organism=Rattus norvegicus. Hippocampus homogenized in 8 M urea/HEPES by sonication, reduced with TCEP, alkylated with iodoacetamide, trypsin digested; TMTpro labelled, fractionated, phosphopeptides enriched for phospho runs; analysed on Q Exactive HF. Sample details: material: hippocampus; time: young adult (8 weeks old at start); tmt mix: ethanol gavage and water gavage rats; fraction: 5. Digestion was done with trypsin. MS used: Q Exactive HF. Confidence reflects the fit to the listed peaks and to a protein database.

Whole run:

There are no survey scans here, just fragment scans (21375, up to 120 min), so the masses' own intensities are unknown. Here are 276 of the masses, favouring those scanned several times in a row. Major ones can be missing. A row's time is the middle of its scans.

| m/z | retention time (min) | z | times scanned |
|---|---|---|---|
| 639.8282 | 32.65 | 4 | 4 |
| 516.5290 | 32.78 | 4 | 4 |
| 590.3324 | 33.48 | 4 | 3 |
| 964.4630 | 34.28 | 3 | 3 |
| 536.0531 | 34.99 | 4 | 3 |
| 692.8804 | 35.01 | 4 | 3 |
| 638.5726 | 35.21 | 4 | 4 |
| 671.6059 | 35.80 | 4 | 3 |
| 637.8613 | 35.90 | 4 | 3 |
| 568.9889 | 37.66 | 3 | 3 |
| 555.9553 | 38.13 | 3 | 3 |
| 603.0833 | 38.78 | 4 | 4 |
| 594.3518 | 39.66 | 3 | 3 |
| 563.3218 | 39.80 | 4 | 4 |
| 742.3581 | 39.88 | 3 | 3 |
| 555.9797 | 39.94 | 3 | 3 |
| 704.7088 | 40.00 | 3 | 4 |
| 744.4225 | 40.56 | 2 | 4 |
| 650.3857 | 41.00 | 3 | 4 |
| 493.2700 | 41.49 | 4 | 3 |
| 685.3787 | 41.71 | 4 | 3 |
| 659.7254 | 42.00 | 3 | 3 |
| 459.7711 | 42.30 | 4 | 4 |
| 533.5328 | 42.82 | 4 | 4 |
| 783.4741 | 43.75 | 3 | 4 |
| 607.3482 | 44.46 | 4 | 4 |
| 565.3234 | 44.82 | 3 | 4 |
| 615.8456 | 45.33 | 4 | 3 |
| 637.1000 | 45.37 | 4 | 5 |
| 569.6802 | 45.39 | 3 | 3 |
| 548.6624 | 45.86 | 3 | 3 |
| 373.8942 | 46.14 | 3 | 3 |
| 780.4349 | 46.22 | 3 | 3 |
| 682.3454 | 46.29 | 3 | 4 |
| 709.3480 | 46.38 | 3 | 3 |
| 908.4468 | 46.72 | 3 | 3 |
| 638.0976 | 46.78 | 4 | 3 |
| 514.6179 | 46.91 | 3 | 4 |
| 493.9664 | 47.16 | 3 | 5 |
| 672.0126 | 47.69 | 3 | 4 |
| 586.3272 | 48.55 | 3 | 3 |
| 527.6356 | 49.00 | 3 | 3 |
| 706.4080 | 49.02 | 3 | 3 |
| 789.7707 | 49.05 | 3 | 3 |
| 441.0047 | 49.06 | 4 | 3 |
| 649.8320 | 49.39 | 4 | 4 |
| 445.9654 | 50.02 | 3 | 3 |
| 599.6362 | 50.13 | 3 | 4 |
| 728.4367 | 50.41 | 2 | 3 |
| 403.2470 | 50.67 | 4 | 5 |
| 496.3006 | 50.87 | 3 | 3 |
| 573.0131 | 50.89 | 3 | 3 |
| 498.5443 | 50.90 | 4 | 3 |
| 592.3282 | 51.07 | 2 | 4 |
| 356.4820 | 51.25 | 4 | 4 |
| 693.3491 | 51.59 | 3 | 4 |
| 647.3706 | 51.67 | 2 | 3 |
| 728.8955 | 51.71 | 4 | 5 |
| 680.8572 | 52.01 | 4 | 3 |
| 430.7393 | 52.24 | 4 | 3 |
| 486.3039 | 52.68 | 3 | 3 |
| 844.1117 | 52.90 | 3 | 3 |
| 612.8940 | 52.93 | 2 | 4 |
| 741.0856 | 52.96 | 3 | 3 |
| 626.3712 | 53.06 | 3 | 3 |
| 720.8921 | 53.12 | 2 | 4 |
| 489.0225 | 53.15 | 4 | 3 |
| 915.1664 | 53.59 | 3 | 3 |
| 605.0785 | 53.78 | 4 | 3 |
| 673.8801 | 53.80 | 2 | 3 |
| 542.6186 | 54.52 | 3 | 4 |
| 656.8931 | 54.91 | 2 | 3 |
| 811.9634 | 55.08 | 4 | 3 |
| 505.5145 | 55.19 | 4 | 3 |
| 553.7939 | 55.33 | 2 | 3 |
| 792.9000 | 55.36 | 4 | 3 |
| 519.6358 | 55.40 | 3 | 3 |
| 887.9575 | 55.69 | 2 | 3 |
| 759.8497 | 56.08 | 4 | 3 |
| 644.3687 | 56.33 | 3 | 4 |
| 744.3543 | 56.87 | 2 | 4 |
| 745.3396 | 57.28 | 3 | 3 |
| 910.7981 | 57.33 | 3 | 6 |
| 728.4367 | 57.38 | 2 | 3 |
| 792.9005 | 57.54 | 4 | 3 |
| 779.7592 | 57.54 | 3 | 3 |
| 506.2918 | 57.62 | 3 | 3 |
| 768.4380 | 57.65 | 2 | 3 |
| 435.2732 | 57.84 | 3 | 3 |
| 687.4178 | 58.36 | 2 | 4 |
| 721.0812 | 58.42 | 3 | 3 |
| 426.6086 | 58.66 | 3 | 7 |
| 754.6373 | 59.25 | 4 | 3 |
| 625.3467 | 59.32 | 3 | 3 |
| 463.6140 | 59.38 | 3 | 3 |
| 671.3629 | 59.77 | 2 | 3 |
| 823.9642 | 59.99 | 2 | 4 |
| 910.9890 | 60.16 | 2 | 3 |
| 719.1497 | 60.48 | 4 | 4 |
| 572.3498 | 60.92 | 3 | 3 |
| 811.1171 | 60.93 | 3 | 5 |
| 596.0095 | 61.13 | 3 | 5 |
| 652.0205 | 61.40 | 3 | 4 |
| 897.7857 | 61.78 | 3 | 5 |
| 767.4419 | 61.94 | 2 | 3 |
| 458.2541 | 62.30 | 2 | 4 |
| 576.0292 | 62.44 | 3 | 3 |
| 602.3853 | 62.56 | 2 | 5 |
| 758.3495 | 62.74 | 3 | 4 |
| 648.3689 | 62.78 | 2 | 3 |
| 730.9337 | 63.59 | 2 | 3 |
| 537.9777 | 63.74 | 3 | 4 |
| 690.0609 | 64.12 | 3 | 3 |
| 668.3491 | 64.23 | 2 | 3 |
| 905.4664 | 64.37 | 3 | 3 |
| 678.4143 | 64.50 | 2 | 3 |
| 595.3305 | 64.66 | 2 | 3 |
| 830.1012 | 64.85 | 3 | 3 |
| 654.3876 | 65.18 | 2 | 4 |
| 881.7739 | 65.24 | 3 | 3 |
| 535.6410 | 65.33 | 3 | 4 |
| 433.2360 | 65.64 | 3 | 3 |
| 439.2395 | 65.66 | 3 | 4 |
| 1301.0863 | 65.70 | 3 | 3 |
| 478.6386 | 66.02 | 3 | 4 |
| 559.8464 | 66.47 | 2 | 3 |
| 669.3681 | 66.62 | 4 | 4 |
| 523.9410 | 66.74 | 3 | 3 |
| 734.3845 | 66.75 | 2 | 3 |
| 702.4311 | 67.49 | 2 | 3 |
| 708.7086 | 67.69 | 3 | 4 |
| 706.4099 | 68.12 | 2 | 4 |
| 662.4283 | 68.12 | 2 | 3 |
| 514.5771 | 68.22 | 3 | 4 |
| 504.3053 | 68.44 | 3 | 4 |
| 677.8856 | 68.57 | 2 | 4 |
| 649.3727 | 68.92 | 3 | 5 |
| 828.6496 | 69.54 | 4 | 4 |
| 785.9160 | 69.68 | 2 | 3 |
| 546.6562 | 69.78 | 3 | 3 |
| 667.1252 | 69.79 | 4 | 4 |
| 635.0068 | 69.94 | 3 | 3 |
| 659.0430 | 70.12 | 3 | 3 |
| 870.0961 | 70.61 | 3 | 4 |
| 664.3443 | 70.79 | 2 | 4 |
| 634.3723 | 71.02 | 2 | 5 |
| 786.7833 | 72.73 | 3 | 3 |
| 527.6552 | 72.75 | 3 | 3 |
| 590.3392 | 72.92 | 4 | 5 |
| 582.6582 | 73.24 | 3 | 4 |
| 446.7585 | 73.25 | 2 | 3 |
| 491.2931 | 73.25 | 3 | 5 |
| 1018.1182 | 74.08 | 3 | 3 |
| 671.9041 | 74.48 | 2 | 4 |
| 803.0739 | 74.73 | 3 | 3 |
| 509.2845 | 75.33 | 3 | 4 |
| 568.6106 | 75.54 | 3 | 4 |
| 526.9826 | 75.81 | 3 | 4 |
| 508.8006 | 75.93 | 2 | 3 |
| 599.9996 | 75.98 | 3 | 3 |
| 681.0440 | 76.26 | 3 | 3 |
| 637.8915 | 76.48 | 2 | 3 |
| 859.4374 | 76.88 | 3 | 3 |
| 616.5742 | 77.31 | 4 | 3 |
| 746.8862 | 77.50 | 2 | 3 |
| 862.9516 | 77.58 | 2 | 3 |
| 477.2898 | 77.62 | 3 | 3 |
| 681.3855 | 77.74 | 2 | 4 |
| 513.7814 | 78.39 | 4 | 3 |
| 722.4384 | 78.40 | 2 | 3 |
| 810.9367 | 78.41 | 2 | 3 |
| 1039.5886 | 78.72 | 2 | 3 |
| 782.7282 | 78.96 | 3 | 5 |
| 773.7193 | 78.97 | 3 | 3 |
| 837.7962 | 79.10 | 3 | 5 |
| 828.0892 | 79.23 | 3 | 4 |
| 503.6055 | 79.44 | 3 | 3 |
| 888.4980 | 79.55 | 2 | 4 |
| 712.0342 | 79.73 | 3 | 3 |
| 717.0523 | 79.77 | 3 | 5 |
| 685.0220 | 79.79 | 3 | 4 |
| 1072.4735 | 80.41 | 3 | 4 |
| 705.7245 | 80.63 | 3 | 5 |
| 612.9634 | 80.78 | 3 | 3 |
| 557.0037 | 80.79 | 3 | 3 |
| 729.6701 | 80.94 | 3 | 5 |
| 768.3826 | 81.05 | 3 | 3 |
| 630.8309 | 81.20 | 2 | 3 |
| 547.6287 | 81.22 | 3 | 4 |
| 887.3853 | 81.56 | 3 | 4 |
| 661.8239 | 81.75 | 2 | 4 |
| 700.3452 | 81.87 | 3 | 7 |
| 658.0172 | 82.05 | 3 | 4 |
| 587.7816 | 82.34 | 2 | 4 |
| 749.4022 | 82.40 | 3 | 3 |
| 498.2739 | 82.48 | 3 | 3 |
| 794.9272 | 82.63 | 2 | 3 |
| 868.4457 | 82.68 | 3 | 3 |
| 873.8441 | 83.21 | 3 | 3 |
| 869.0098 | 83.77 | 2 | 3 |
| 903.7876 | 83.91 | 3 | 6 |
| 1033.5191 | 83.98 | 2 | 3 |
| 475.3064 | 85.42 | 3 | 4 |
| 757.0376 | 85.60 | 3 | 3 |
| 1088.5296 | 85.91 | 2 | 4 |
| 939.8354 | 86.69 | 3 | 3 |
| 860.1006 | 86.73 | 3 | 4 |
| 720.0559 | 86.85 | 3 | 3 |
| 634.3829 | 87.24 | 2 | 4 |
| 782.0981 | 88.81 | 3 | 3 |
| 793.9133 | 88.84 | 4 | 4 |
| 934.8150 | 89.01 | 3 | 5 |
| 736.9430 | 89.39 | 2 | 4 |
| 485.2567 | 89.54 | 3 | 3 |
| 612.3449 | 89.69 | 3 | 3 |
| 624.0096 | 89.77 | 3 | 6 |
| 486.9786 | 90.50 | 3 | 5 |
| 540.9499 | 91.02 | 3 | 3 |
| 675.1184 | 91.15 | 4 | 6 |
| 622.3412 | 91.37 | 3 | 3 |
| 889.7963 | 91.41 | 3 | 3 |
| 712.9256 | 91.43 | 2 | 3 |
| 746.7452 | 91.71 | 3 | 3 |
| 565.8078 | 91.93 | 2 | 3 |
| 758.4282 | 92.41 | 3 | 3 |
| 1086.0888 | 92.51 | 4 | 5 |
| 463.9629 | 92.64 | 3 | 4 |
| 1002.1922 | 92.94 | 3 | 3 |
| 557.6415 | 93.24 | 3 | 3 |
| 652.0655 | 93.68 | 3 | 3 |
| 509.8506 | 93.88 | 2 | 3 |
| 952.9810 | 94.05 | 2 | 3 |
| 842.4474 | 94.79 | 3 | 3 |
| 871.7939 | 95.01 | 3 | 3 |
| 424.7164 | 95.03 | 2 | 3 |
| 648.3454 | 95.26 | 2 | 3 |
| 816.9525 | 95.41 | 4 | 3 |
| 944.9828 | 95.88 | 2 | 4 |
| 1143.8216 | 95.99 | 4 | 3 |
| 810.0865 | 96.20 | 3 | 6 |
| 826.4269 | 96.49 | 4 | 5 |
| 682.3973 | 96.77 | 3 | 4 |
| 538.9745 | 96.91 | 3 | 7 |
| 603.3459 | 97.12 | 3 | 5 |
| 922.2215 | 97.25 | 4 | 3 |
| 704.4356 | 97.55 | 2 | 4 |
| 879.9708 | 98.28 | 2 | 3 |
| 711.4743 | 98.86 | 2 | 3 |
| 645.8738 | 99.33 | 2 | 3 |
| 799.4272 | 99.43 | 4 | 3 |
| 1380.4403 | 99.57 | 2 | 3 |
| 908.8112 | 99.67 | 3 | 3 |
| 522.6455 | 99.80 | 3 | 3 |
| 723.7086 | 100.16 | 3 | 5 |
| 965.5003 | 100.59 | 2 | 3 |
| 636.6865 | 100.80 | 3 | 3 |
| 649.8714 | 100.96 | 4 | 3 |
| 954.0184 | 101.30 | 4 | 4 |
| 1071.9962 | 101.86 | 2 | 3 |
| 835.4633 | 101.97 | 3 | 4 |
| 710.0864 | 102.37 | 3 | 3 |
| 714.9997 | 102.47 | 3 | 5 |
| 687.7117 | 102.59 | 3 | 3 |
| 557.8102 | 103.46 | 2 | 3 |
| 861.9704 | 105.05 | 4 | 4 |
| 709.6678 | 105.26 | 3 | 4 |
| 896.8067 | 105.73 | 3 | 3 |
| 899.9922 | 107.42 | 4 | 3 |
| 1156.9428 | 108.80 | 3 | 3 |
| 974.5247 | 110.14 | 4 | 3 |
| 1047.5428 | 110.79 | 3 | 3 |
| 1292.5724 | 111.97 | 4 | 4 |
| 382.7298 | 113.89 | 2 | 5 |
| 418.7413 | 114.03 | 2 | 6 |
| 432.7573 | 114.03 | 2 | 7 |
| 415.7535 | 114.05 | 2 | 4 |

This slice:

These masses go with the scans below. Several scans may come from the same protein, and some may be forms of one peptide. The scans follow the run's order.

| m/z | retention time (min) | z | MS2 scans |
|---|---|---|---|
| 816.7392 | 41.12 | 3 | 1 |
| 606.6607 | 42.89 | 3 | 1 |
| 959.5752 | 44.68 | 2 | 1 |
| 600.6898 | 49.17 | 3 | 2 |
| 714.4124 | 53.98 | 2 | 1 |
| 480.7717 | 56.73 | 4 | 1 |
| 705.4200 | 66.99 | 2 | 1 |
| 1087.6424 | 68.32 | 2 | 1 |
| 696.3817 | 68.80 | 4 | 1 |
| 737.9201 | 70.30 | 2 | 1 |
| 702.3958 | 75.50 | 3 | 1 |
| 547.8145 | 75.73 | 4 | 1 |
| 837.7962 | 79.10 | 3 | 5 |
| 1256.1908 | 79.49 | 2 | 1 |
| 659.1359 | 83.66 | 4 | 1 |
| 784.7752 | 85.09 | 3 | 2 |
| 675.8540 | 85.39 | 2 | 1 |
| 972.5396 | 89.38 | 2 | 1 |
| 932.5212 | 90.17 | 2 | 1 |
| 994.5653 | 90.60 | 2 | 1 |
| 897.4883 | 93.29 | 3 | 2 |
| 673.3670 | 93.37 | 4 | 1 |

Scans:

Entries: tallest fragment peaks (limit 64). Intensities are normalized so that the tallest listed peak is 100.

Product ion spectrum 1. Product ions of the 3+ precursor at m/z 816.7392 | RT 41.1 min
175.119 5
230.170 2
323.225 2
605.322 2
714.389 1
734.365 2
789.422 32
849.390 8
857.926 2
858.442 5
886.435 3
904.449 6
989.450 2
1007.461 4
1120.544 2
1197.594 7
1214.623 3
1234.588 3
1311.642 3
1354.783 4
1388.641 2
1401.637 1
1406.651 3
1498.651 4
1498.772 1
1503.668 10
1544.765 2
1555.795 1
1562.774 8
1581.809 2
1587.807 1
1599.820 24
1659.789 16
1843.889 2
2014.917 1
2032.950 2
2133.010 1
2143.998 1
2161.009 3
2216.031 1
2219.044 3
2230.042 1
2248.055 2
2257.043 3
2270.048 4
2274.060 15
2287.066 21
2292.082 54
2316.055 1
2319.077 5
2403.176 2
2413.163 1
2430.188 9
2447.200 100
Matched peaks: 175.119 -> y1, 605.322 -> b3, 734.365 -> b4, 789.422 -> y7, 849.390 -> b5, 857.926 -> y16++, 886.435 -> y8-H2O, 904.449 -> y8, 989.450 -> b7-H2O, 1007.461 -> b7, 1120.544 -> b8, 1197.594 -> y11-NH3, 1214.623 -> y11, 1234.588 -> b9, 1311.642 -> y12-NH3, 1498.772 -> y14, 1544.765 -> b12, 1581.809 -> y15-H2O, 1599.820 -> y15, 1659.789 -> b13, 1843.889 -> y17, 2032.950 -> b17, 2133.010 -> a18, 2143.998 -> b18-NH3, 2161.009 -> b18
Likeliest peptide: [TMTpro]-GNEEDTGLNPGRDSATNQIR - 99%

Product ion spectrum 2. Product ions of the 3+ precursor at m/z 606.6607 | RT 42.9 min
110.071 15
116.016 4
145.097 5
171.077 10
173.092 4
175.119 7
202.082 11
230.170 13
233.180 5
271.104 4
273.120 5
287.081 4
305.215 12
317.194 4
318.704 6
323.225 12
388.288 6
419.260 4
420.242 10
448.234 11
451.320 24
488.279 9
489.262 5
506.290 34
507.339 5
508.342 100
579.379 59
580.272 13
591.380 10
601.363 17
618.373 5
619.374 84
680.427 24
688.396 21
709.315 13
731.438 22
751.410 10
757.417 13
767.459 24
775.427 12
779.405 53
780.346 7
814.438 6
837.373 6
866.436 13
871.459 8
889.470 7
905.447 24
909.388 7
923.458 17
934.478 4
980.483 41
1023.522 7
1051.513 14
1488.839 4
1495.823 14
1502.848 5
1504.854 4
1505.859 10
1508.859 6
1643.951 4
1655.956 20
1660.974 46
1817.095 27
Matched peaks: 145.097 -> internal TA-CO, 173.092 -> internal TA, 202.082 -> internal SGG, 273.120 -> internal SGGA, 305.215 -> tag ion, 419.260 -> b2, 451.320 -> y1, 488.279 -> b3-H2O, 506.290 -> b3, 508.342 -> y2, 579.379 -> y3, 591.380 -> a4, 601.363 -> b4-H2O, 619.374 -> b4, 680.427 -> y4, 751.410 -> a5, 767.459 -> y5, 779.405 -> b5, 866.436 -> b6, 905.447 -> b7-H2O, 923.458 -> b7, 980.483 -> b8, 1023.522 -> a9, 1051.513 -> b9
Likeliest peptide: [TMTpro]-GGSLC[Carbamidomethyl]SGGASTAGK[TMTpro] - 99%

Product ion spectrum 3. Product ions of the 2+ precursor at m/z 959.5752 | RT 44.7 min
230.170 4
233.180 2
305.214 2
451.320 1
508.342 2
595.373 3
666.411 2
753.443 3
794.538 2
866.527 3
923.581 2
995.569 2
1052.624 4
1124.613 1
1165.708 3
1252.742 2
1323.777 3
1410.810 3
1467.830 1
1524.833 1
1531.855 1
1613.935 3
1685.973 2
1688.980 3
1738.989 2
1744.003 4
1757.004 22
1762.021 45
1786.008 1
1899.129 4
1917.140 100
Matched peaks: 305.214 -> tag ion, 451.320 -> y1, 508.342 -> y2, 595.373 -> y3, 666.411 -> y4, 753.443 -> y5, 794.538 -> b2, 866.527 -> y6, 923.581 -> b3, 995.569 -> y7, 1052.624 -> b4, 1124.613 -> y8, 1165.708 -> b5, 1252.742 -> b6, 1323.777 -> b7, 1410.810 -> b8, 1467.830 -> b9
Likeliest peptide: [TMTpro]-GK[TMTpro]EELSASGK[TMTpro] - 99%

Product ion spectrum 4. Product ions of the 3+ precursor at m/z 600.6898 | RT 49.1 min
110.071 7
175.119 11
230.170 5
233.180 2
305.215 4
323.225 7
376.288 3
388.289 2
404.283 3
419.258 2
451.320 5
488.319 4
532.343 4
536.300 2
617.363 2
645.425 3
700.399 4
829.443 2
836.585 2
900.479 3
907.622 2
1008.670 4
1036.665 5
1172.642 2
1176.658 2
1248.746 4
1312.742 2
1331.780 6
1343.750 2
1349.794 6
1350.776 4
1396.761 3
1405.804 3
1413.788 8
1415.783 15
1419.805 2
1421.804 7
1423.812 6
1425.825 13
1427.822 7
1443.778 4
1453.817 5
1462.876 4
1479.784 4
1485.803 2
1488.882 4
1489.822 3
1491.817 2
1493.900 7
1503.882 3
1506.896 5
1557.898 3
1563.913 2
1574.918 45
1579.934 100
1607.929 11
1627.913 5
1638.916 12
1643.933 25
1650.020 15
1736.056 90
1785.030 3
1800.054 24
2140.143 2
Matched peaks: 175.119 -> y1, 305.215 -> tag ion, 376.288 -> a1, 404.283 -> b1, 488.319 -> y4, 617.363 -> y5, 700.399 -> y6-CH4SO, 829.443 -> y7-CH4SO, 836.585 -> b2, 900.479 -> y8-CH4SO, 907.622 -> b3, 1008.670 -> a4, 1036.665 -> b4, 1248.746 -> b6-CH4SO, 1312.742 -> b6, 1349.794 -> b7-CH4SO, 1413.788 -> b7, 1462.876 -> b8-CH4SO, 1607.929 -> b9-H2O, 1800.054 -> precursor
Likeliest peptide: [TMTpro]-VK[TMTpro]AEM[Oxidation]ETLVR - 90%

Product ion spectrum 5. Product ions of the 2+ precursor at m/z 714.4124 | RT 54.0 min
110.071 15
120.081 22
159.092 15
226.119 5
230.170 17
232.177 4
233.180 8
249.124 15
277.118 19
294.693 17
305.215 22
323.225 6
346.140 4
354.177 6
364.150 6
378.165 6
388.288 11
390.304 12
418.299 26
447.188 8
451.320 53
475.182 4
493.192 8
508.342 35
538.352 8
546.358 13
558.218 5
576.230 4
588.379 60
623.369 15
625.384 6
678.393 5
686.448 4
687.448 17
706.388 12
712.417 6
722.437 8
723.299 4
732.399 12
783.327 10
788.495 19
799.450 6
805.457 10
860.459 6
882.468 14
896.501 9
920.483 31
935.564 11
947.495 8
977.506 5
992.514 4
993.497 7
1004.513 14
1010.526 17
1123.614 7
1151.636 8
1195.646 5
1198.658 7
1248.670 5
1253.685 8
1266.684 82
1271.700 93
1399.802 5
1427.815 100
Matched peaks: 305.215 -> tag ion, 390.304 -> a1, 418.299 -> b1, 451.320 -> y1, 508.342 -> y2, 546.358 -> b2, 623.369 -> y3, 678.393 -> a3, 706.388 -> b3, 722.437 -> y4, 805.457 -> b4, 882.468 -> y5, 920.483 -> b5, 977.506 -> b6, 992.514 -> y6-H2O, 993.497 -> y6-NH3, 1010.526 -> y6, 1427.815 -> precursor
Likeliest peptide: [TMTpro]-IQC[Carbamidomethyl]VDGK[TMTpro] - 99%

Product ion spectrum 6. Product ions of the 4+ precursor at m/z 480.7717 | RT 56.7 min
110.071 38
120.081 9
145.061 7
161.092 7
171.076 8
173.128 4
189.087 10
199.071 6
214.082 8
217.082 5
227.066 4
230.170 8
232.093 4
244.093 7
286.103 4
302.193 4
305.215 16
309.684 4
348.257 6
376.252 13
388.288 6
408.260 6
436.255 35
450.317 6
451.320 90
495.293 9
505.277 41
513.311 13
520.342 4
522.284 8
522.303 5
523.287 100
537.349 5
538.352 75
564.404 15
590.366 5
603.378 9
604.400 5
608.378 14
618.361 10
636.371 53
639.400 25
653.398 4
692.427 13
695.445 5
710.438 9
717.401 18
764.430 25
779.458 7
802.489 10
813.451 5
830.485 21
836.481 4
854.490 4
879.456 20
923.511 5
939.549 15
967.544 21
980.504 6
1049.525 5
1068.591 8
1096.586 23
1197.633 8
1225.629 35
Matched peaks: 110.071 -> imm H, 120.081 -> imm F, 305.215 -> tag ion, 348.257 -> a1, 376.252 -> b1, 451.320 -> y1, 513.311 -> b2, 564.404 -> y2, 695.445 -> y3, 717.401 -> b4, 802.489 -> a5, 830.485 -> b5, 939.549 -> a6, 967.544 -> b6, 1068.591 -> a7, 1096.586 -> b7, 1197.633 -> a8, 1225.629 -> b8
Likeliest peptide: [TMTpro]-AHFGIHEEMLK[TMTpro] - 99%

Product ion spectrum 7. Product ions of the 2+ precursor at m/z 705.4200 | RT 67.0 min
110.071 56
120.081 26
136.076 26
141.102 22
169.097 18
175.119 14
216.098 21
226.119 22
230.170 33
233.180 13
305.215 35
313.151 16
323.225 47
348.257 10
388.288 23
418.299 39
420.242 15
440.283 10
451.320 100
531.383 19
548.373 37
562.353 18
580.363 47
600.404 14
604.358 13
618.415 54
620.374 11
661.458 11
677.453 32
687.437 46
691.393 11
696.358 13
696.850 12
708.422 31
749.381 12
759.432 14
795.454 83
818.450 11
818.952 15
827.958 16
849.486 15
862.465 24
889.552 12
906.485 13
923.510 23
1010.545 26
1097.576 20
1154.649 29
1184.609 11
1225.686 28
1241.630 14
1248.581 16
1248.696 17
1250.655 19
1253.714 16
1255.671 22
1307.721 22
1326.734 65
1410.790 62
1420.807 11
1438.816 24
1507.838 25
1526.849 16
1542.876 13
Matched peaks: 305.215 -> tag ion, 420.242 -> b1, 451.320 -> y1, 548.373 -> y2, 661.458 -> y3, 749.381 -> b4, 862.465 -> b5, 889.552 -> y5
Likeliest peptide: [TMTpro]-DTPMLPK[TMTpro] - 90%

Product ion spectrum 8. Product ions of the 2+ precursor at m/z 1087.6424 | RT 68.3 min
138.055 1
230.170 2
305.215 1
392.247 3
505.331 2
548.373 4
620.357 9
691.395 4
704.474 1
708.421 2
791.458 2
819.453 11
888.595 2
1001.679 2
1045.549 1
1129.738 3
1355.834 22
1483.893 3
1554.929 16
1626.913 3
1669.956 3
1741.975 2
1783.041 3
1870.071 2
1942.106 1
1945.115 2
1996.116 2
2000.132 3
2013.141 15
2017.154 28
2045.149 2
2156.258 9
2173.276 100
Matched peaks: 305.215 -> tag ion, 392.247 -> b1, 505.331 -> b2, 548.373 -> y2, 620.357 -> b3, 691.395 -> b4, 704.474 -> y3, 791.458 -> a5, 819.453 -> b5, 888.595 -> y5, 1001.679 -> y6, 1045.549 -> b7, 1129.738 -> y7, 1355.834 -> y9, 1483.893 -> y10, 1554.929 -> y11, 1626.913 -> b12, 1669.956 -> y12, 1783.041 -> y13
Likeliest peptide: [TMTpro]-SLDAQPEQLALRPK[TMTpro] - 99%

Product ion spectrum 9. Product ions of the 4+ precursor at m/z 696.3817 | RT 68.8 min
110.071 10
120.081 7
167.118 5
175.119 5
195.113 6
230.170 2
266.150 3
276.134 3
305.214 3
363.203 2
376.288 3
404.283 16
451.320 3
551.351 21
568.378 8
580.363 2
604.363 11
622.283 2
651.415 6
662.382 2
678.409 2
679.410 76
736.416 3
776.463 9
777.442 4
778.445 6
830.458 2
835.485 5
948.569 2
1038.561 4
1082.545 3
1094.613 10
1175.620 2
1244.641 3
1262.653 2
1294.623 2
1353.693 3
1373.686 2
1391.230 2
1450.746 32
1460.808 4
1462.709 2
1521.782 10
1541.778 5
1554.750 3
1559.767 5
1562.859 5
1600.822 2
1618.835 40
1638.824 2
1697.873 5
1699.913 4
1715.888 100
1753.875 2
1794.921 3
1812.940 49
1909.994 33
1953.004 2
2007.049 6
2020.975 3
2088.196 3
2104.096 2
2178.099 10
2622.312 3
Matched peaks: 120.081 -> imm F, 167.118 -> internal PP-CO, 175.119 -> y1, 195.113 -> internal PP, 266.150 -> internal PPA, 276.134 -> internal FQ, 305.214 -> tag ion, 363.203 -> internal PPPA, 376.288 -> a1, 404.283 -> b1, 551.351 -> b2, 651.415 -> a3, 662.382 -> b3-NH3, 679.410 -> b3, 776.463 -> b4, 1094.613 -> y7, 1353.693 -> y10, 1450.746 -> y11, 1521.782 -> y12, 1600.822 -> y13-H2O, 1618.835 -> y13, 1697.873 -> y14-H2O, 1715.888 -> y14, 1794.921 -> y15-H2O, 1812.940 -> y15, 1909.994 -> y16, 2007.049 -> y17, 2104.096 -> y18
Likeliest peptide: [TMTpro]-VFQPPPPPPAPSGDAATEK[TMTpro]DR - 99%

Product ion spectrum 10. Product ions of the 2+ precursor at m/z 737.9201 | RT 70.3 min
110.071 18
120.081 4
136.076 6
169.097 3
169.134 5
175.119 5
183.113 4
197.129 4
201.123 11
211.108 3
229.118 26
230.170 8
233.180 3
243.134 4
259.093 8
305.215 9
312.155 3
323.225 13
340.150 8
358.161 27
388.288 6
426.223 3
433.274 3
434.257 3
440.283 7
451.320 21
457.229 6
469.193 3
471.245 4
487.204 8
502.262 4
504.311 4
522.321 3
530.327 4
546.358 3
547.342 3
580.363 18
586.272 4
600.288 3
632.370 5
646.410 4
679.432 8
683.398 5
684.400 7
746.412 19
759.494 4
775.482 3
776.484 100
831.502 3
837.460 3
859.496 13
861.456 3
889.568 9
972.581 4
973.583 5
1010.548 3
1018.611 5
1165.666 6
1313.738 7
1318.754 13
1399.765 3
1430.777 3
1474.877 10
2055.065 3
Matched peaks: 169.134 -> internal PV-CO, 197.129 -> internal PV, 201.123 -> a2, 211.108 -> b2-H2O, 229.118 -> b2, 243.134 -> internal EL, 259.093 -> internal EE, 305.215 -> tag ion, 340.150 -> b3-H2O, 358.161 -> b3, 451.320 -> y1, 457.229 -> b4, 471.245 -> internal EVEL, 487.204 -> internal EEVE, 580.363 -> y2, 586.272 -> b5, 679.432 -> y3, 776.484 -> y4, 889.568 -> y5, 1018.611 -> y6
Likeliest peptide: VEEVELPVEK[TMTpro] - 99%

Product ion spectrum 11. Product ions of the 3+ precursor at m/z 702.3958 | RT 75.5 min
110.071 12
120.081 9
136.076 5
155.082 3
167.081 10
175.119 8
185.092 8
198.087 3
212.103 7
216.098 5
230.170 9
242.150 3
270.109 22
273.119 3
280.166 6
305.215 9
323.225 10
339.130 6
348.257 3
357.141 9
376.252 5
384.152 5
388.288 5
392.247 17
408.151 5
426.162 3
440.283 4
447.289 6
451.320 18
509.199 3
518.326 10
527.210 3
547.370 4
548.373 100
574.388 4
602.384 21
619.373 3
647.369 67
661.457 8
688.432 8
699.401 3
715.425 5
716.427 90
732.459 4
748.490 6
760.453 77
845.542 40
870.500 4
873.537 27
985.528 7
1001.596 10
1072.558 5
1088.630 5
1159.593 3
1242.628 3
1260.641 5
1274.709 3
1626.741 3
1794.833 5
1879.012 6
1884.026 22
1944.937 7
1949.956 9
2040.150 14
Matched peaks: 155.082 -> internal PG, 167.081 -> internal PS-H2O, 185.092 -> internal PS, 212.103 -> internal NP, 270.109 -> internal PGD, 305.215 -> tag ion, 357.141 -> internal PGDS, 384.152 -> internal NPGD, 392.247 -> b1, 451.320 -> y1, 548.373 -> y2, 574.388 -> a3, 602.384 -> b3, 661.457 -> y3, 688.432 -> a4, 699.401 -> b4-NH3, 716.427 -> b4, 748.490 -> y4, 845.542 -> y5, 870.500 -> b6, 985.528 -> b7, 1072.558 -> b8, 1159.593 -> b9, 1242.628 -> b10-H2O, 1260.641 -> b10
Likeliest peptide: [TMTpro]-SPLNPGDSSTPSLPK[TMTpro] - 99%

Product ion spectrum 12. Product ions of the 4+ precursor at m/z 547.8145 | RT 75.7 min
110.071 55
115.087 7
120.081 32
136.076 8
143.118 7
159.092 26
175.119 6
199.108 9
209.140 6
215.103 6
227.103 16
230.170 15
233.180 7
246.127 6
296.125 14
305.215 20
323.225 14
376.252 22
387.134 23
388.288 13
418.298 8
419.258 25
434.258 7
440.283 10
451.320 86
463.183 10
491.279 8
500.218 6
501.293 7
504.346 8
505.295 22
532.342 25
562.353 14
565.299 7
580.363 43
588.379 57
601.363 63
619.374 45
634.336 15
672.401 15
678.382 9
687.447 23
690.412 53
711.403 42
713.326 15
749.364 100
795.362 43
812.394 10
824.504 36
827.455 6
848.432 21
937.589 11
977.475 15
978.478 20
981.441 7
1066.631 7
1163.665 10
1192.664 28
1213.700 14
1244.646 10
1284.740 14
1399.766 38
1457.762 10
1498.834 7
Matched peaks: 110.071 -> imm H, 120.081 -> imm F, 215.103 -> internal VD, 305.215 -> tag ion, 419.258 -> b2, 451.320 -> y1, 463.183 -> internal DAFE, 504.346 -> a3, 532.342 -> b3, 588.379 -> y2, 601.363 -> b4-H2O, 619.374 -> b4, 672.401 -> b5-H2O, 687.447 -> y3, 690.412 -> b5, 824.504 -> y4, 937.589 -> y5, 1066.631 -> y6, 1213.700 -> y7, 1284.740 -> y8, 1399.766 -> y9, 1498.834 -> y10
Likeliest peptide: [TMTpro]-GGLSAVDAFEIHVHK[TMTpro] - 99%

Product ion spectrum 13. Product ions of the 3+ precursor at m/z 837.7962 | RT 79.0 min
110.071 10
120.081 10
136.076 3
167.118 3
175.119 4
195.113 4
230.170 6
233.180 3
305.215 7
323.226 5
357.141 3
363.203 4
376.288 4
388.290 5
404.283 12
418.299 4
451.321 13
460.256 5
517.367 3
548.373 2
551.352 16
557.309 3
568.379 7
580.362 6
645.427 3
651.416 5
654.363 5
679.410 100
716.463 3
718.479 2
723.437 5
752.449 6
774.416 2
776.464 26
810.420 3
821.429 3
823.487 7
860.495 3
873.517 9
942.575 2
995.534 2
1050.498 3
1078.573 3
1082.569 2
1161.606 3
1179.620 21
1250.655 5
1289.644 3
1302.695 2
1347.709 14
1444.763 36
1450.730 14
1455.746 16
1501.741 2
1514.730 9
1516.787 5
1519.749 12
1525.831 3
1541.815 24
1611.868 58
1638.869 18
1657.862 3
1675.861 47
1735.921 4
Compared with scan 9, this peptide measures about 271.13 Da lighter. Shared peaks include that scan's b1, b2, b3 and b4. Shifted by that mass: scan 9's y7 to 823.487 (y5 here), y10 to 1082.569 (y8 here), y11 to 1179.620 (y9 here), y12 to 1250.655 (y10 here), y13 to 1347.709 (y11 here).
Matched peaks: 120.081 -> imm F, 167.118 -> internal PP-CO, 195.113 -> internal PP, 305.215 -> tag ion, 357.141 -> internal PSGD, 363.203 -> internal PPPA, 376.288 -> a1, 404.283 -> b1, 451.321 -> y1, 460.256 -> internal PPPPA, 551.352 -> b2, 557.309 -> internal PPPPPA, 580.362 -> y2, 651.416 -> a3, 679.410 -> b3, 752.449 -> y4, 776.464 -> b4, 823.487 -> y5, 873.517 -> b5, 995.534 -> y7, 1082.569 -> y8, 1161.606 -> y9-H2O, 1179.620 -> y9, 1250.655 -> y10, 1347.709 -> y11, 1444.763 -> y12, 1541.815 -> y13, 1638.869 -> y14, 1735.921 -> y15
Likeliest peptide: [TMTpro]-VFQPPPPPPAPSGDAATEK[TMTpro] - 99%

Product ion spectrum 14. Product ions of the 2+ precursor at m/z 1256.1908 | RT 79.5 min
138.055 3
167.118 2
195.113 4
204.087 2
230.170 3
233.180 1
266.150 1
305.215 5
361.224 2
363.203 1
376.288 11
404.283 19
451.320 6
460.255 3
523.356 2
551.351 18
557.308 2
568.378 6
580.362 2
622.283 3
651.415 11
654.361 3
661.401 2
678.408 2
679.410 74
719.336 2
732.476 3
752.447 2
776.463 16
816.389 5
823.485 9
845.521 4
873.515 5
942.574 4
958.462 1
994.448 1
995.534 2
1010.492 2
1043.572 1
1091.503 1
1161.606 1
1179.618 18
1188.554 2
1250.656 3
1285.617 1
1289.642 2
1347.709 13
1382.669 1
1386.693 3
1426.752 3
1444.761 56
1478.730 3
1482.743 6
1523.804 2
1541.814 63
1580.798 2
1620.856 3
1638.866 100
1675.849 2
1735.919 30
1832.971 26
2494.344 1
Same neutral mass as scan 13, in a different charge state and at about the same time. The peaks in common include that scan's y7, y9, y10, y11, y12, y13, y14 and y15.
Matched peaks: 167.118 -> internal PP-CO, 195.113 -> internal PP, 266.150 -> internal PPA, 305.215 -> tag ion, 363.203 -> internal PPPA, 376.288 -> a1, 404.283 -> b1, 451.320 -> y1, 460.255 -> internal PPPPA, 523.356 -> a2, 551.351 -> b2, 557.308 -> internal PPPPPA, 580.362 -> y2, 651.415 -> a3, 661.401 -> b3-H2O, 679.410 -> b3, 752.447 -> y4, 776.463 -> b4, 823.485 -> y5, 845.521 -> a5, 873.515 -> b5, 995.534 -> y7, 1161.606 -> y9-H2O, 1179.618 -> y9, 1250.656 -> y10, 1347.709 -> y11, 1426.752 -> y12-H2O, 1444.761 -> y12, 1523.804 -> y13-H2O, 1541.814 -> y13, 1620.856 -> y14-H2O, 1638.866 -> y14, 1735.919 -> y15, 1832.971 -> y16
Likeliest peptide: [TMTpro]-VFQPPPPPPAPSGDAATEK[TMTpro] - 99%

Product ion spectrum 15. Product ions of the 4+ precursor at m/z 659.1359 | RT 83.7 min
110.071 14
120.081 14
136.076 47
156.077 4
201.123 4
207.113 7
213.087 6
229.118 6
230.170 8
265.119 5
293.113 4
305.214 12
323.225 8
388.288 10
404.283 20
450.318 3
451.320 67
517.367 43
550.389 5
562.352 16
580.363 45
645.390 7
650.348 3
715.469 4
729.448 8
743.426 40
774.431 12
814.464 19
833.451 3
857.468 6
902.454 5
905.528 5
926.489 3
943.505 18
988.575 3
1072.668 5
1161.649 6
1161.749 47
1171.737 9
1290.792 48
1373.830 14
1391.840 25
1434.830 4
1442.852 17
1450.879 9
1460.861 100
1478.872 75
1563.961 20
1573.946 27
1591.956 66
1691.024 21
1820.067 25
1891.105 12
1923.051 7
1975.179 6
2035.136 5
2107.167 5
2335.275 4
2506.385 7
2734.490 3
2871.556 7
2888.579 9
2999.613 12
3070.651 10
Matched peaks: 136.076 -> imm Y, 201.123 -> internal SL, 213.087 -> internal PD, 229.118 -> internal VE, 265.119 -> internal YE-CO, 293.113 -> internal YE, 305.214 -> tag ion, 404.283 -> b1, 451.320 -> y1, 517.367 -> b2, 562.352 -> y2-H2O, 580.363 -> y2, 645.390 -> internal PDK[TMTpro], 729.448 -> b4, 743.426 -> y3, 774.431 -> internal PDK[TMTpro]E, 814.464 -> y4, 943.505 -> y5, 1161.749 -> b5, 1290.792 -> b6, 1373.830 -> b7-H2O, 1391.840 -> b7, 1450.879 -> a8, 1460.861 -> b8-H2O, 1478.872 -> b8, 1563.961 -> a9, 1573.946 -> b9-H2O, 1591.956 -> b9, 1691.024 -> b10, 1820.067 -> b11, 1891.105 -> b12
Likeliest peptide: [TMTpro]-VLPDK[TMTpro]ETSLVEAYEK[TMTpro] - 99%

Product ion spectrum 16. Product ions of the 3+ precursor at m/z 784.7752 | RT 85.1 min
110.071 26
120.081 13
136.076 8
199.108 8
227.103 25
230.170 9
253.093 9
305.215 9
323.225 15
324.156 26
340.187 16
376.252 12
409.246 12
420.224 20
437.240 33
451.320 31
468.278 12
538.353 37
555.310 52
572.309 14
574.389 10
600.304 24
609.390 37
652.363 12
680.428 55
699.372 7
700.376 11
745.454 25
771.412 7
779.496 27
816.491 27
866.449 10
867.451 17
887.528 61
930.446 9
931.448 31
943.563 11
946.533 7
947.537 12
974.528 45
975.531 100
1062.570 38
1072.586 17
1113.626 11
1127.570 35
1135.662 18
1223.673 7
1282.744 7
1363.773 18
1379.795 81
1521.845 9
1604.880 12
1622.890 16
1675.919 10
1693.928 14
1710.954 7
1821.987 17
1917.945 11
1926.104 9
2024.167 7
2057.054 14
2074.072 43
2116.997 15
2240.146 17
Matched peaks: 136.076 -> imm Y, 305.215 -> tag ion, 324.156 -> internal PPE, 340.187 -> internal PEL, 420.224 -> internal PPPQ, 437.240 -> internal PPEL, 451.320 -> y1, 468.278 -> b1, 538.353 -> y2, 555.310 -> b2, 600.304 -> internal PPELY, 609.390 -> y3, 652.363 -> b3, 680.428 -> y4, 699.372 -> internal PPELYV, 779.496 -> y5, 946.533 -> a6, 974.528 -> b6
Likeliest peptide: [TMTpro]-YSPPPQPPELYVAASK[TMTpro] - 99%

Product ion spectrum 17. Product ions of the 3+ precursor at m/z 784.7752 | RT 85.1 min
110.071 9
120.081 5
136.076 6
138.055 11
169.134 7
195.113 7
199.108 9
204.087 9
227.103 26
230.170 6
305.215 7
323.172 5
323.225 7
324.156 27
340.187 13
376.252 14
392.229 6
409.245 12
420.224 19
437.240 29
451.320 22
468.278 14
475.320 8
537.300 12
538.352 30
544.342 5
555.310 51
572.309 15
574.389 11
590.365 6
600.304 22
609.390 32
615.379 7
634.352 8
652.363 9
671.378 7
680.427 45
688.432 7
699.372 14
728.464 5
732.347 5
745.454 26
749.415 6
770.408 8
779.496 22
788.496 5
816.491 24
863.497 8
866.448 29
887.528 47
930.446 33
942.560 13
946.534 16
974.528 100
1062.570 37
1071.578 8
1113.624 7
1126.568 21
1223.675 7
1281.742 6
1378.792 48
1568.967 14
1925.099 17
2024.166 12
The same precursor as scan 16 and at about the same time. Recurring here: scan 16's b2, b3, b6, y1, y2, y3, y4 and y5.
Matched peaks: 136.076 -> imm Y, 305.215 -> tag ion, 323.172 -> internal PPQ, 324.156 -> internal PPE, 340.187 -> internal PEL, 420.224 -> internal PPPQ, 437.240 -> internal PPEL, 451.320 -> y1, 468.278 -> b1, 537.300 -> b2-H2O, 538.352 -> y2, 555.310 -> b2, 600.304 -> internal PPELY, 609.390 -> y3, 634.352 -> b3-H2O, 652.363 -> b3, 680.427 -> y4, 699.372 -> internal PPELYV, 749.415 -> b4, 779.496 -> y5, 942.560 -> y6, 946.534 -> a6, 974.528 -> b6, 1071.578 -> b7, 1281.742 -> y9, 1378.792 -> y10
Likeliest peptide: [TMTpro]-YSPPPQPPELYVAASK[TMTpro] - 99%

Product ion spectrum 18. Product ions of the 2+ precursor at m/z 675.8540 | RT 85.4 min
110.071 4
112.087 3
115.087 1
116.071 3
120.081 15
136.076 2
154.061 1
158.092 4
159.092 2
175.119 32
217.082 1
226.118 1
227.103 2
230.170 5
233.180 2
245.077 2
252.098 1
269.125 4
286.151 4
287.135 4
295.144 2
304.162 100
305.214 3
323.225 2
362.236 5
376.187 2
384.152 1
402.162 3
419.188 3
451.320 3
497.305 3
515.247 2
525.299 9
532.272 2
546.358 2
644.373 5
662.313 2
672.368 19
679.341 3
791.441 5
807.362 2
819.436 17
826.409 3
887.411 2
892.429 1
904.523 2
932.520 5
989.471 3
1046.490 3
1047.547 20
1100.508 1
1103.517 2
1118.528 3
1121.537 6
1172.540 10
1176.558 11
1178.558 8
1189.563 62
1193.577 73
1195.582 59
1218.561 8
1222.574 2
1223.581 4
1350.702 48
Matched peaks: 112.087 -> imm R-NH3, 120.081 -> imm F, 136.076 -> imm Y, 158.092 -> y1-NH3, 175.119 -> y1, 217.082 -> internal DE-CO, 245.077 -> internal DE, 286.151 -> y2-H2O, 287.135 -> y2-NH3, 295.144 -> internal FF, 304.162 -> y2, 305.214 -> tag ion, 362.236 -> b1, 376.187 -> internal FLD, 402.162 -> y3-NH3, 419.188 -> y3, 497.305 -> a2, 515.247 -> y4-NH3, 525.299 -> b2, 532.272 -> y4, 644.373 -> a3, 662.313 -> y5-NH3, 672.368 -> b3, 679.341 -> y5, 791.441 -> a4, 819.436 -> b4, 826.409 -> y6, 904.523 -> a5, 932.520 -> b5, 989.471 -> y7, 1047.547 -> b6, 1350.702 -> precursor
Likeliest peptide: [TMTpro]-GYFFLDER - 99%

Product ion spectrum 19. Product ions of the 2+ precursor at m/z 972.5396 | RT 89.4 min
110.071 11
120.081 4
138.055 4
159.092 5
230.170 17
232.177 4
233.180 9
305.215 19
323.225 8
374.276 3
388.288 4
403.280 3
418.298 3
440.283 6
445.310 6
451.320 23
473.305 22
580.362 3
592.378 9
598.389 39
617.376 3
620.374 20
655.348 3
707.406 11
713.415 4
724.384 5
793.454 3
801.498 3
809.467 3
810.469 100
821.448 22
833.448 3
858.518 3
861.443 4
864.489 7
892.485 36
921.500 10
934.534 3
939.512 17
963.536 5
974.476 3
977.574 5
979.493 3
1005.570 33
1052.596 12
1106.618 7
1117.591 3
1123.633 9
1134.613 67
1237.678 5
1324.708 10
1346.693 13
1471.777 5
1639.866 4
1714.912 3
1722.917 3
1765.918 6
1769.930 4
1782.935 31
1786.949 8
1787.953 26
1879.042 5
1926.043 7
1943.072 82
Matched peaks: 120.081 -> imm F, 305.215 -> tag ion, 374.276 -> a1, 445.310 -> a2, 451.320 -> y1, 473.305 -> b2, 592.378 -> a3, 598.389 -> y2, 620.374 -> b3, 707.406 -> b4, 713.415 -> y3, 793.454 -> a5, 810.469 -> y4, 821.448 -> b5, 864.489 -> a6, 892.485 -> b6, 921.500 -> y5-H2O, 939.512 -> y5, 963.536 -> precursor-H2O++, 977.574 -> a7, 1005.570 -> b7, 1052.596 -> y6, 1106.618 -> a8, 1117.591 -> b8-NH3, 1123.633 -> y7, 1134.613 -> b8, 1237.678 -> y8, 1324.708 -> y9, 1346.693 -> b10, 1471.777 -> y10
Likeliest peptide: [TMTpro]-PAFSNALEPDFK[TMTpro] - 99%

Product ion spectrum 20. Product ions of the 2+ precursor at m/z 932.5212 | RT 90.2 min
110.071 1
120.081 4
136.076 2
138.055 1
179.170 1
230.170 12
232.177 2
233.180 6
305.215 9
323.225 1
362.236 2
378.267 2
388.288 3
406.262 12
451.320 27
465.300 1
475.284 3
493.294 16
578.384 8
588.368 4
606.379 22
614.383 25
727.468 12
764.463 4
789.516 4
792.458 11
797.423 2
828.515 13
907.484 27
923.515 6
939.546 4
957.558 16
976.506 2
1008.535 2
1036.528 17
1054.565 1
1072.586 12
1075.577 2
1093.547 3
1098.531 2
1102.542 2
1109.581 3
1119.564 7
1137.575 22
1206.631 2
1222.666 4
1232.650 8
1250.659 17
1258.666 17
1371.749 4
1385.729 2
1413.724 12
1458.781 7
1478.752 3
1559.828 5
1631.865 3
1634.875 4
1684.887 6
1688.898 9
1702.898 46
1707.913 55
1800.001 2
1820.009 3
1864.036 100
Matched peaks: 136.076 -> imm Y, 305.215 -> tag ion, 378.267 -> a1, 406.262 -> b1, 451.320 -> y1, 465.300 -> a2, 475.284 -> b2-H2O, 493.294 -> b2, 578.384 -> a3, 588.368 -> b3-H2O, 606.379 -> b3, 614.383 -> y2, 727.468 -> y3, 764.463 -> a4, 792.458 -> b4, 828.515 -> y4, 907.484 -> b5, 923.515 -> precursor-H2O++, 939.546 -> y5-H2O, 957.558 -> y5, 1008.535 -> a6, 1036.528 -> b6, 1072.586 -> y6, 1109.581 -> a7, 1119.564 -> b7-H2O, 1137.575 -> b7, 1222.666 -> a8, 1232.650 -> b8-H2O, 1250.659 -> b8, 1258.666 -> y7, 1371.749 -> y8, 1385.729 -> a9, 1413.724 -> b9, 1458.781 -> y9, 1864.036 -> precursor
Likeliest peptide: [TMTpro]-TSIWDETLYK[TMTpro] - 99%

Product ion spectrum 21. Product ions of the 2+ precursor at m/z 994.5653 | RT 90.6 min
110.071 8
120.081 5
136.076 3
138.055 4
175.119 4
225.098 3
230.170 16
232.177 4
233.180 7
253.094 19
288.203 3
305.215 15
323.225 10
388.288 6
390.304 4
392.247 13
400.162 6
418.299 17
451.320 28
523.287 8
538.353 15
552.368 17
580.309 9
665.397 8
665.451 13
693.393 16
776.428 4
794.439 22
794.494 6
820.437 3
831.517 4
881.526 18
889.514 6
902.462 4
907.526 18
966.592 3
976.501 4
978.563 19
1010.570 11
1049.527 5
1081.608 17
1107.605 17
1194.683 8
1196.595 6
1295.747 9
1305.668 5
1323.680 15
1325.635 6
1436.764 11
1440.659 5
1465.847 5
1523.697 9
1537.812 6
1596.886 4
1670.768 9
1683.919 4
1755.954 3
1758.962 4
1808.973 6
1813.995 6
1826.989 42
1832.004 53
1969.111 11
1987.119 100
Matched peaks: 305.215 -> tag ion, 392.247 -> b1, 451.320 -> y1, 523.287 -> b2, 552.368 -> y2, 580.309 -> b3, 665.397 -> a4, 665.451 -> y3, 693.393 -> b4, 776.428 -> b5-H2O, 794.439 -> b5, 794.494 -> y4, 881.526 -> y5, 889.514 -> b6-H2O, 907.526 -> b6, 978.563 -> b7, 1010.570 -> y6, 1081.608 -> y7, 1107.605 -> b8, 1194.683 -> y8, 1295.747 -> y9, 1305.668 -> b10-H2O, 1323.680 -> b10, 1436.764 -> b11, 1465.847 -> y11, 1537.812 -> b12, 1596.886 -> y12
Likeliest peptide: [TMTpro]-SMGLTLAESELTK[TMTpro] - 99%

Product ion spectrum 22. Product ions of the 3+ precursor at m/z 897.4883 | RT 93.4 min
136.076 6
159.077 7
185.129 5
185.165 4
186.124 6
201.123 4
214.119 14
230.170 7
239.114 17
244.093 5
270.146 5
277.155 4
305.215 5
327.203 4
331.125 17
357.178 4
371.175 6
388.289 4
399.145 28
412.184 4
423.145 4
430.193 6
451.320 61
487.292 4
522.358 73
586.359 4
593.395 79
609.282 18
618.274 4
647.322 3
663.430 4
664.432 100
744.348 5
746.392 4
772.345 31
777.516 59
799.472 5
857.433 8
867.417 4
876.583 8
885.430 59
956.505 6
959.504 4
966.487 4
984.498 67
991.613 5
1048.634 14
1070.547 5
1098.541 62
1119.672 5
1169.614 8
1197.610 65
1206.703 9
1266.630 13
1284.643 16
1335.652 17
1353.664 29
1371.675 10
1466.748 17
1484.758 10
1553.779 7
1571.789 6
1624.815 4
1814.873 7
Matched peaks: 136.076 -> imm Y, 159.077 -> internal SA, 185.129 -> internal IA, 186.124 -> internal VN-CO, 201.123 -> internal SI, 214.119 -> internal VN, 239.114 -> b2, 244.093 -> internal AGD, 277.155 -> internal IY, 305.215 -> tag ion, 327.203 -> internal LVN, 331.125 -> internal SAGD, 371.175 -> internal C[Carbamidomethyl]PI, 399.145 -> b3, 451.320 -> y1, 487.292 -> internal PIYL, 522.358 -> y2, 586.359 -> internal PIYLV, 593.395 -> y3, 609.282 -> b5, 664.432 -> y4, 744.348 -> a6, 772.345 -> b6, 777.516 -> y5, 857.433 -> a7, 867.417 -> b7-H2O, 876.583 -> y6, 885.430 -> b7, 956.505 -> a8, 966.487 -> b8-H2O, 984.498 -> b8, 991.613 -> y7, 1048.634 -> y8, 1070.547 -> a9, 1098.541 -> b9, 1119.672 -> y9, 1169.614 -> a10, 1197.610 -> b10, 1206.703 -> y10, 1266.630 -> b11-H2O, 1284.643 -> b11, 1353.664 -> b12-H2O, 1371.675 -> b12, 1466.748 -> b13-H2O, 1484.758 -> b13, 1553.779 -> b14-H2O, 1571.789 -> b14, 1624.815 -> b15-H2O, 1814.873 -> b17
Likeliest peptide: THC[Carbamidomethyl]PIYLVNVSSISAGDVIAAAK[TMTpro] - 99%

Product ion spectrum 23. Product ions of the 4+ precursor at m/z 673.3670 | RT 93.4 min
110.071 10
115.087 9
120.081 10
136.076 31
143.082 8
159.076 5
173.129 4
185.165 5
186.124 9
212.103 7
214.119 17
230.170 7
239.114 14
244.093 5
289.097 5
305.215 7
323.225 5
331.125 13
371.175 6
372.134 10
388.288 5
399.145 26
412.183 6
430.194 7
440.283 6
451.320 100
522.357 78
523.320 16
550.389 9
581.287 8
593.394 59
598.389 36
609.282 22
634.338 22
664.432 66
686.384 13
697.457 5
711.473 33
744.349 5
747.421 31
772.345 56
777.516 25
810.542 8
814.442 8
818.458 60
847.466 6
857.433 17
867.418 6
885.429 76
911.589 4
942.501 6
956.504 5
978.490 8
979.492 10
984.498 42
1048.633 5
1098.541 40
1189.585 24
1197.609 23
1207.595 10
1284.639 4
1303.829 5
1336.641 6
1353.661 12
The same neutral mass as scan 22, in a different charge state and at about the same time. The peaks in common include that scan's b10, b11, y1, y2, y3, y4, y5 and y8.
Matched peaks: 110.071 -> imm H, 115.087 -> internal AA-CO, 136.076 -> imm Y, 143.082 -> internal AA, 159.076 -> internal SA, 186.124 -> internal VN-CO, 214.119 -> internal VN, 239.114 -> b2, 244.093 -> internal AGD, 305.215 -> tag ion, 331.125 -> internal SAGD, 371.175 -> internal C[Carbamidomethyl]PI, 399.145 -> b3, 451.320 -> y1, 522.357 -> y2, 581.287 -> a5, 593.394 -> y3, 609.282 -> b5, 664.432 -> y4, 744.349 -> a6, 772.345 -> b6, 777.516 -> y5, 857.433 -> a7, 867.418 -> b7-H2O, 885.429 -> b7, 956.504 -> a8, 984.498 -> b8, 1048.633 -> y8, 1098.541 -> b9, 1197.609 -> b10, 1284.639 -> b11, 1353.661 -> b12-H2O
Likeliest peptide: THC[Carbamidomethyl]PIYLVNVSSISAGDVIAAAK[TMTpro] - 99%

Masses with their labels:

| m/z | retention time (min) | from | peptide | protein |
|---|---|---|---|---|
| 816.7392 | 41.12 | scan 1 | [TMTpro]-GNEEDTGLNPGRDSATNQIR | Ptprz1 |
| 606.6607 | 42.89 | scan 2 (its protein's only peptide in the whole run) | [TMTpro]-GGSLC[Carbamidomethyl]SGGASTAGK[TMTpro] | Ubr3 (rests on one peptide) |
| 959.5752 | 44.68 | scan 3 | [TMTpro]-GK[TMTpro]EELSASGK[TMTpro] | Aifm3 |
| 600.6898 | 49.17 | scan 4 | [TMTpro]-VK[TMTpro]AEM[Oxidation]ETLVR | Dpysl5 |
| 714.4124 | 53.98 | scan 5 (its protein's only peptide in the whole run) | [TMTpro]-IQC[Carbamidomethyl]VDGK[TMTpro] | Cfh (rests on one peptide) |
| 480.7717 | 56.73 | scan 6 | [TMTpro]-AHFGIHEEMLK[TMTpro] | Prmt8 |
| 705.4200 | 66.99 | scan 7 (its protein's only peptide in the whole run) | [TMTpro]-DTPMLPK[TMTpro] | Atrx (rests on one peptide) |
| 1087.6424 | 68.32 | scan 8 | [TMTpro]-SLDAQPEQLALRPK[TMTpro] | Aifm3 |
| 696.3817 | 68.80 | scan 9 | [TMTpro]-VFQPPPPPPAPSGDAATEK[TMTpro]DR | Ppp1r9b |
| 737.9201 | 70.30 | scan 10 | VEEVELPVEK[TMTpro] | Prmt8 |
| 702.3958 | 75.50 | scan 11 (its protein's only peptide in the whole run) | [TMTpro]-SPLNPGDSSTPSLPK[TMTpro] | Crebbp (rests on one peptide) |
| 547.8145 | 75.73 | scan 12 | [TMTpro]-GGLSAVDAFEIHVHK[TMTpro] | Dag1 |
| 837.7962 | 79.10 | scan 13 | [TMTpro]-VFQPPPPPPAPSGDAATEK[TMTpro] | Ppp1r9b |
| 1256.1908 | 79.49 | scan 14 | [TMTpro]-VFQPPPPPPAPSGDAATEK[TMTpro] | Ppp1r9b |
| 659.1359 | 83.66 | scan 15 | [TMTpro]-VLPDK[TMTpro]ETSLVEAYEK[TMTpro] | Dpysl5 |
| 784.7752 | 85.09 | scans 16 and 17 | [TMTpro]-YSPPPQPPELYVAASK[TMTpro] | Naa35 |
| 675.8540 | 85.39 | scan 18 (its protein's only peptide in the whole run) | [TMTpro]-GYFFLDER | Pdlim4 (rests on one peptide) |
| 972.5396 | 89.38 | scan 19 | [TMTpro]-PAFSNALEPDFK[TMTpro] | Dag1 |
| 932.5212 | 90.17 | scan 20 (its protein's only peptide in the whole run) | [TMTpro]-TSIWDETLYK[TMTpro] | RragB (or a close relative) (rests on one peptide) |
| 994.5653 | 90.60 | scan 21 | [TMTpro]-SMGLTLAESELTK[TMTpro] | Arhgef12 |
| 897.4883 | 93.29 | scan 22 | THC[Carbamidomethyl]PIYLVNVSSISAGDVIAAAK[TMTpro] | Dpysl5 |
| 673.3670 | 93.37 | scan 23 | THC[Carbamidomethyl]PIYLVNVSSISAGDVIAAAK[TMTpro] | Dpysl5 |

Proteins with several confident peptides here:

- Scans 3 and 8: 2 peptides of Apoptosis-inducing factor 3 (Aifm3, D3ZF03). These scans cover residues 25-34 and 240-253 of its 604 residues.
- Scans 4, 15, 22 and 23: 3 peptides of Dihydropyrimidinase-related protein 5 (Dpysl5, Q9JHU0). These scans cover residues 101-115, 141-150 and 239-261 of its 564 residues.
- Scans 6 and 10: 2 peptides of Protein arginine methyltransferase 8 (Prmt8, A0ABK0M8P3). These scans cover residues 81-91 and 169-178 of its 394 residues.
- Scans 9, 13 and 14: 2 peptides of Neurabin-2 (Ppp1r9b, O35274). These scans cover residues 250-270 of its 817 residues.
- Scans 12 and 19: 2 peptides of Dystroglycan 1 (Dag1, F1M8K0). These scans cover residues 581-595 and 688-699 of its 893 residues.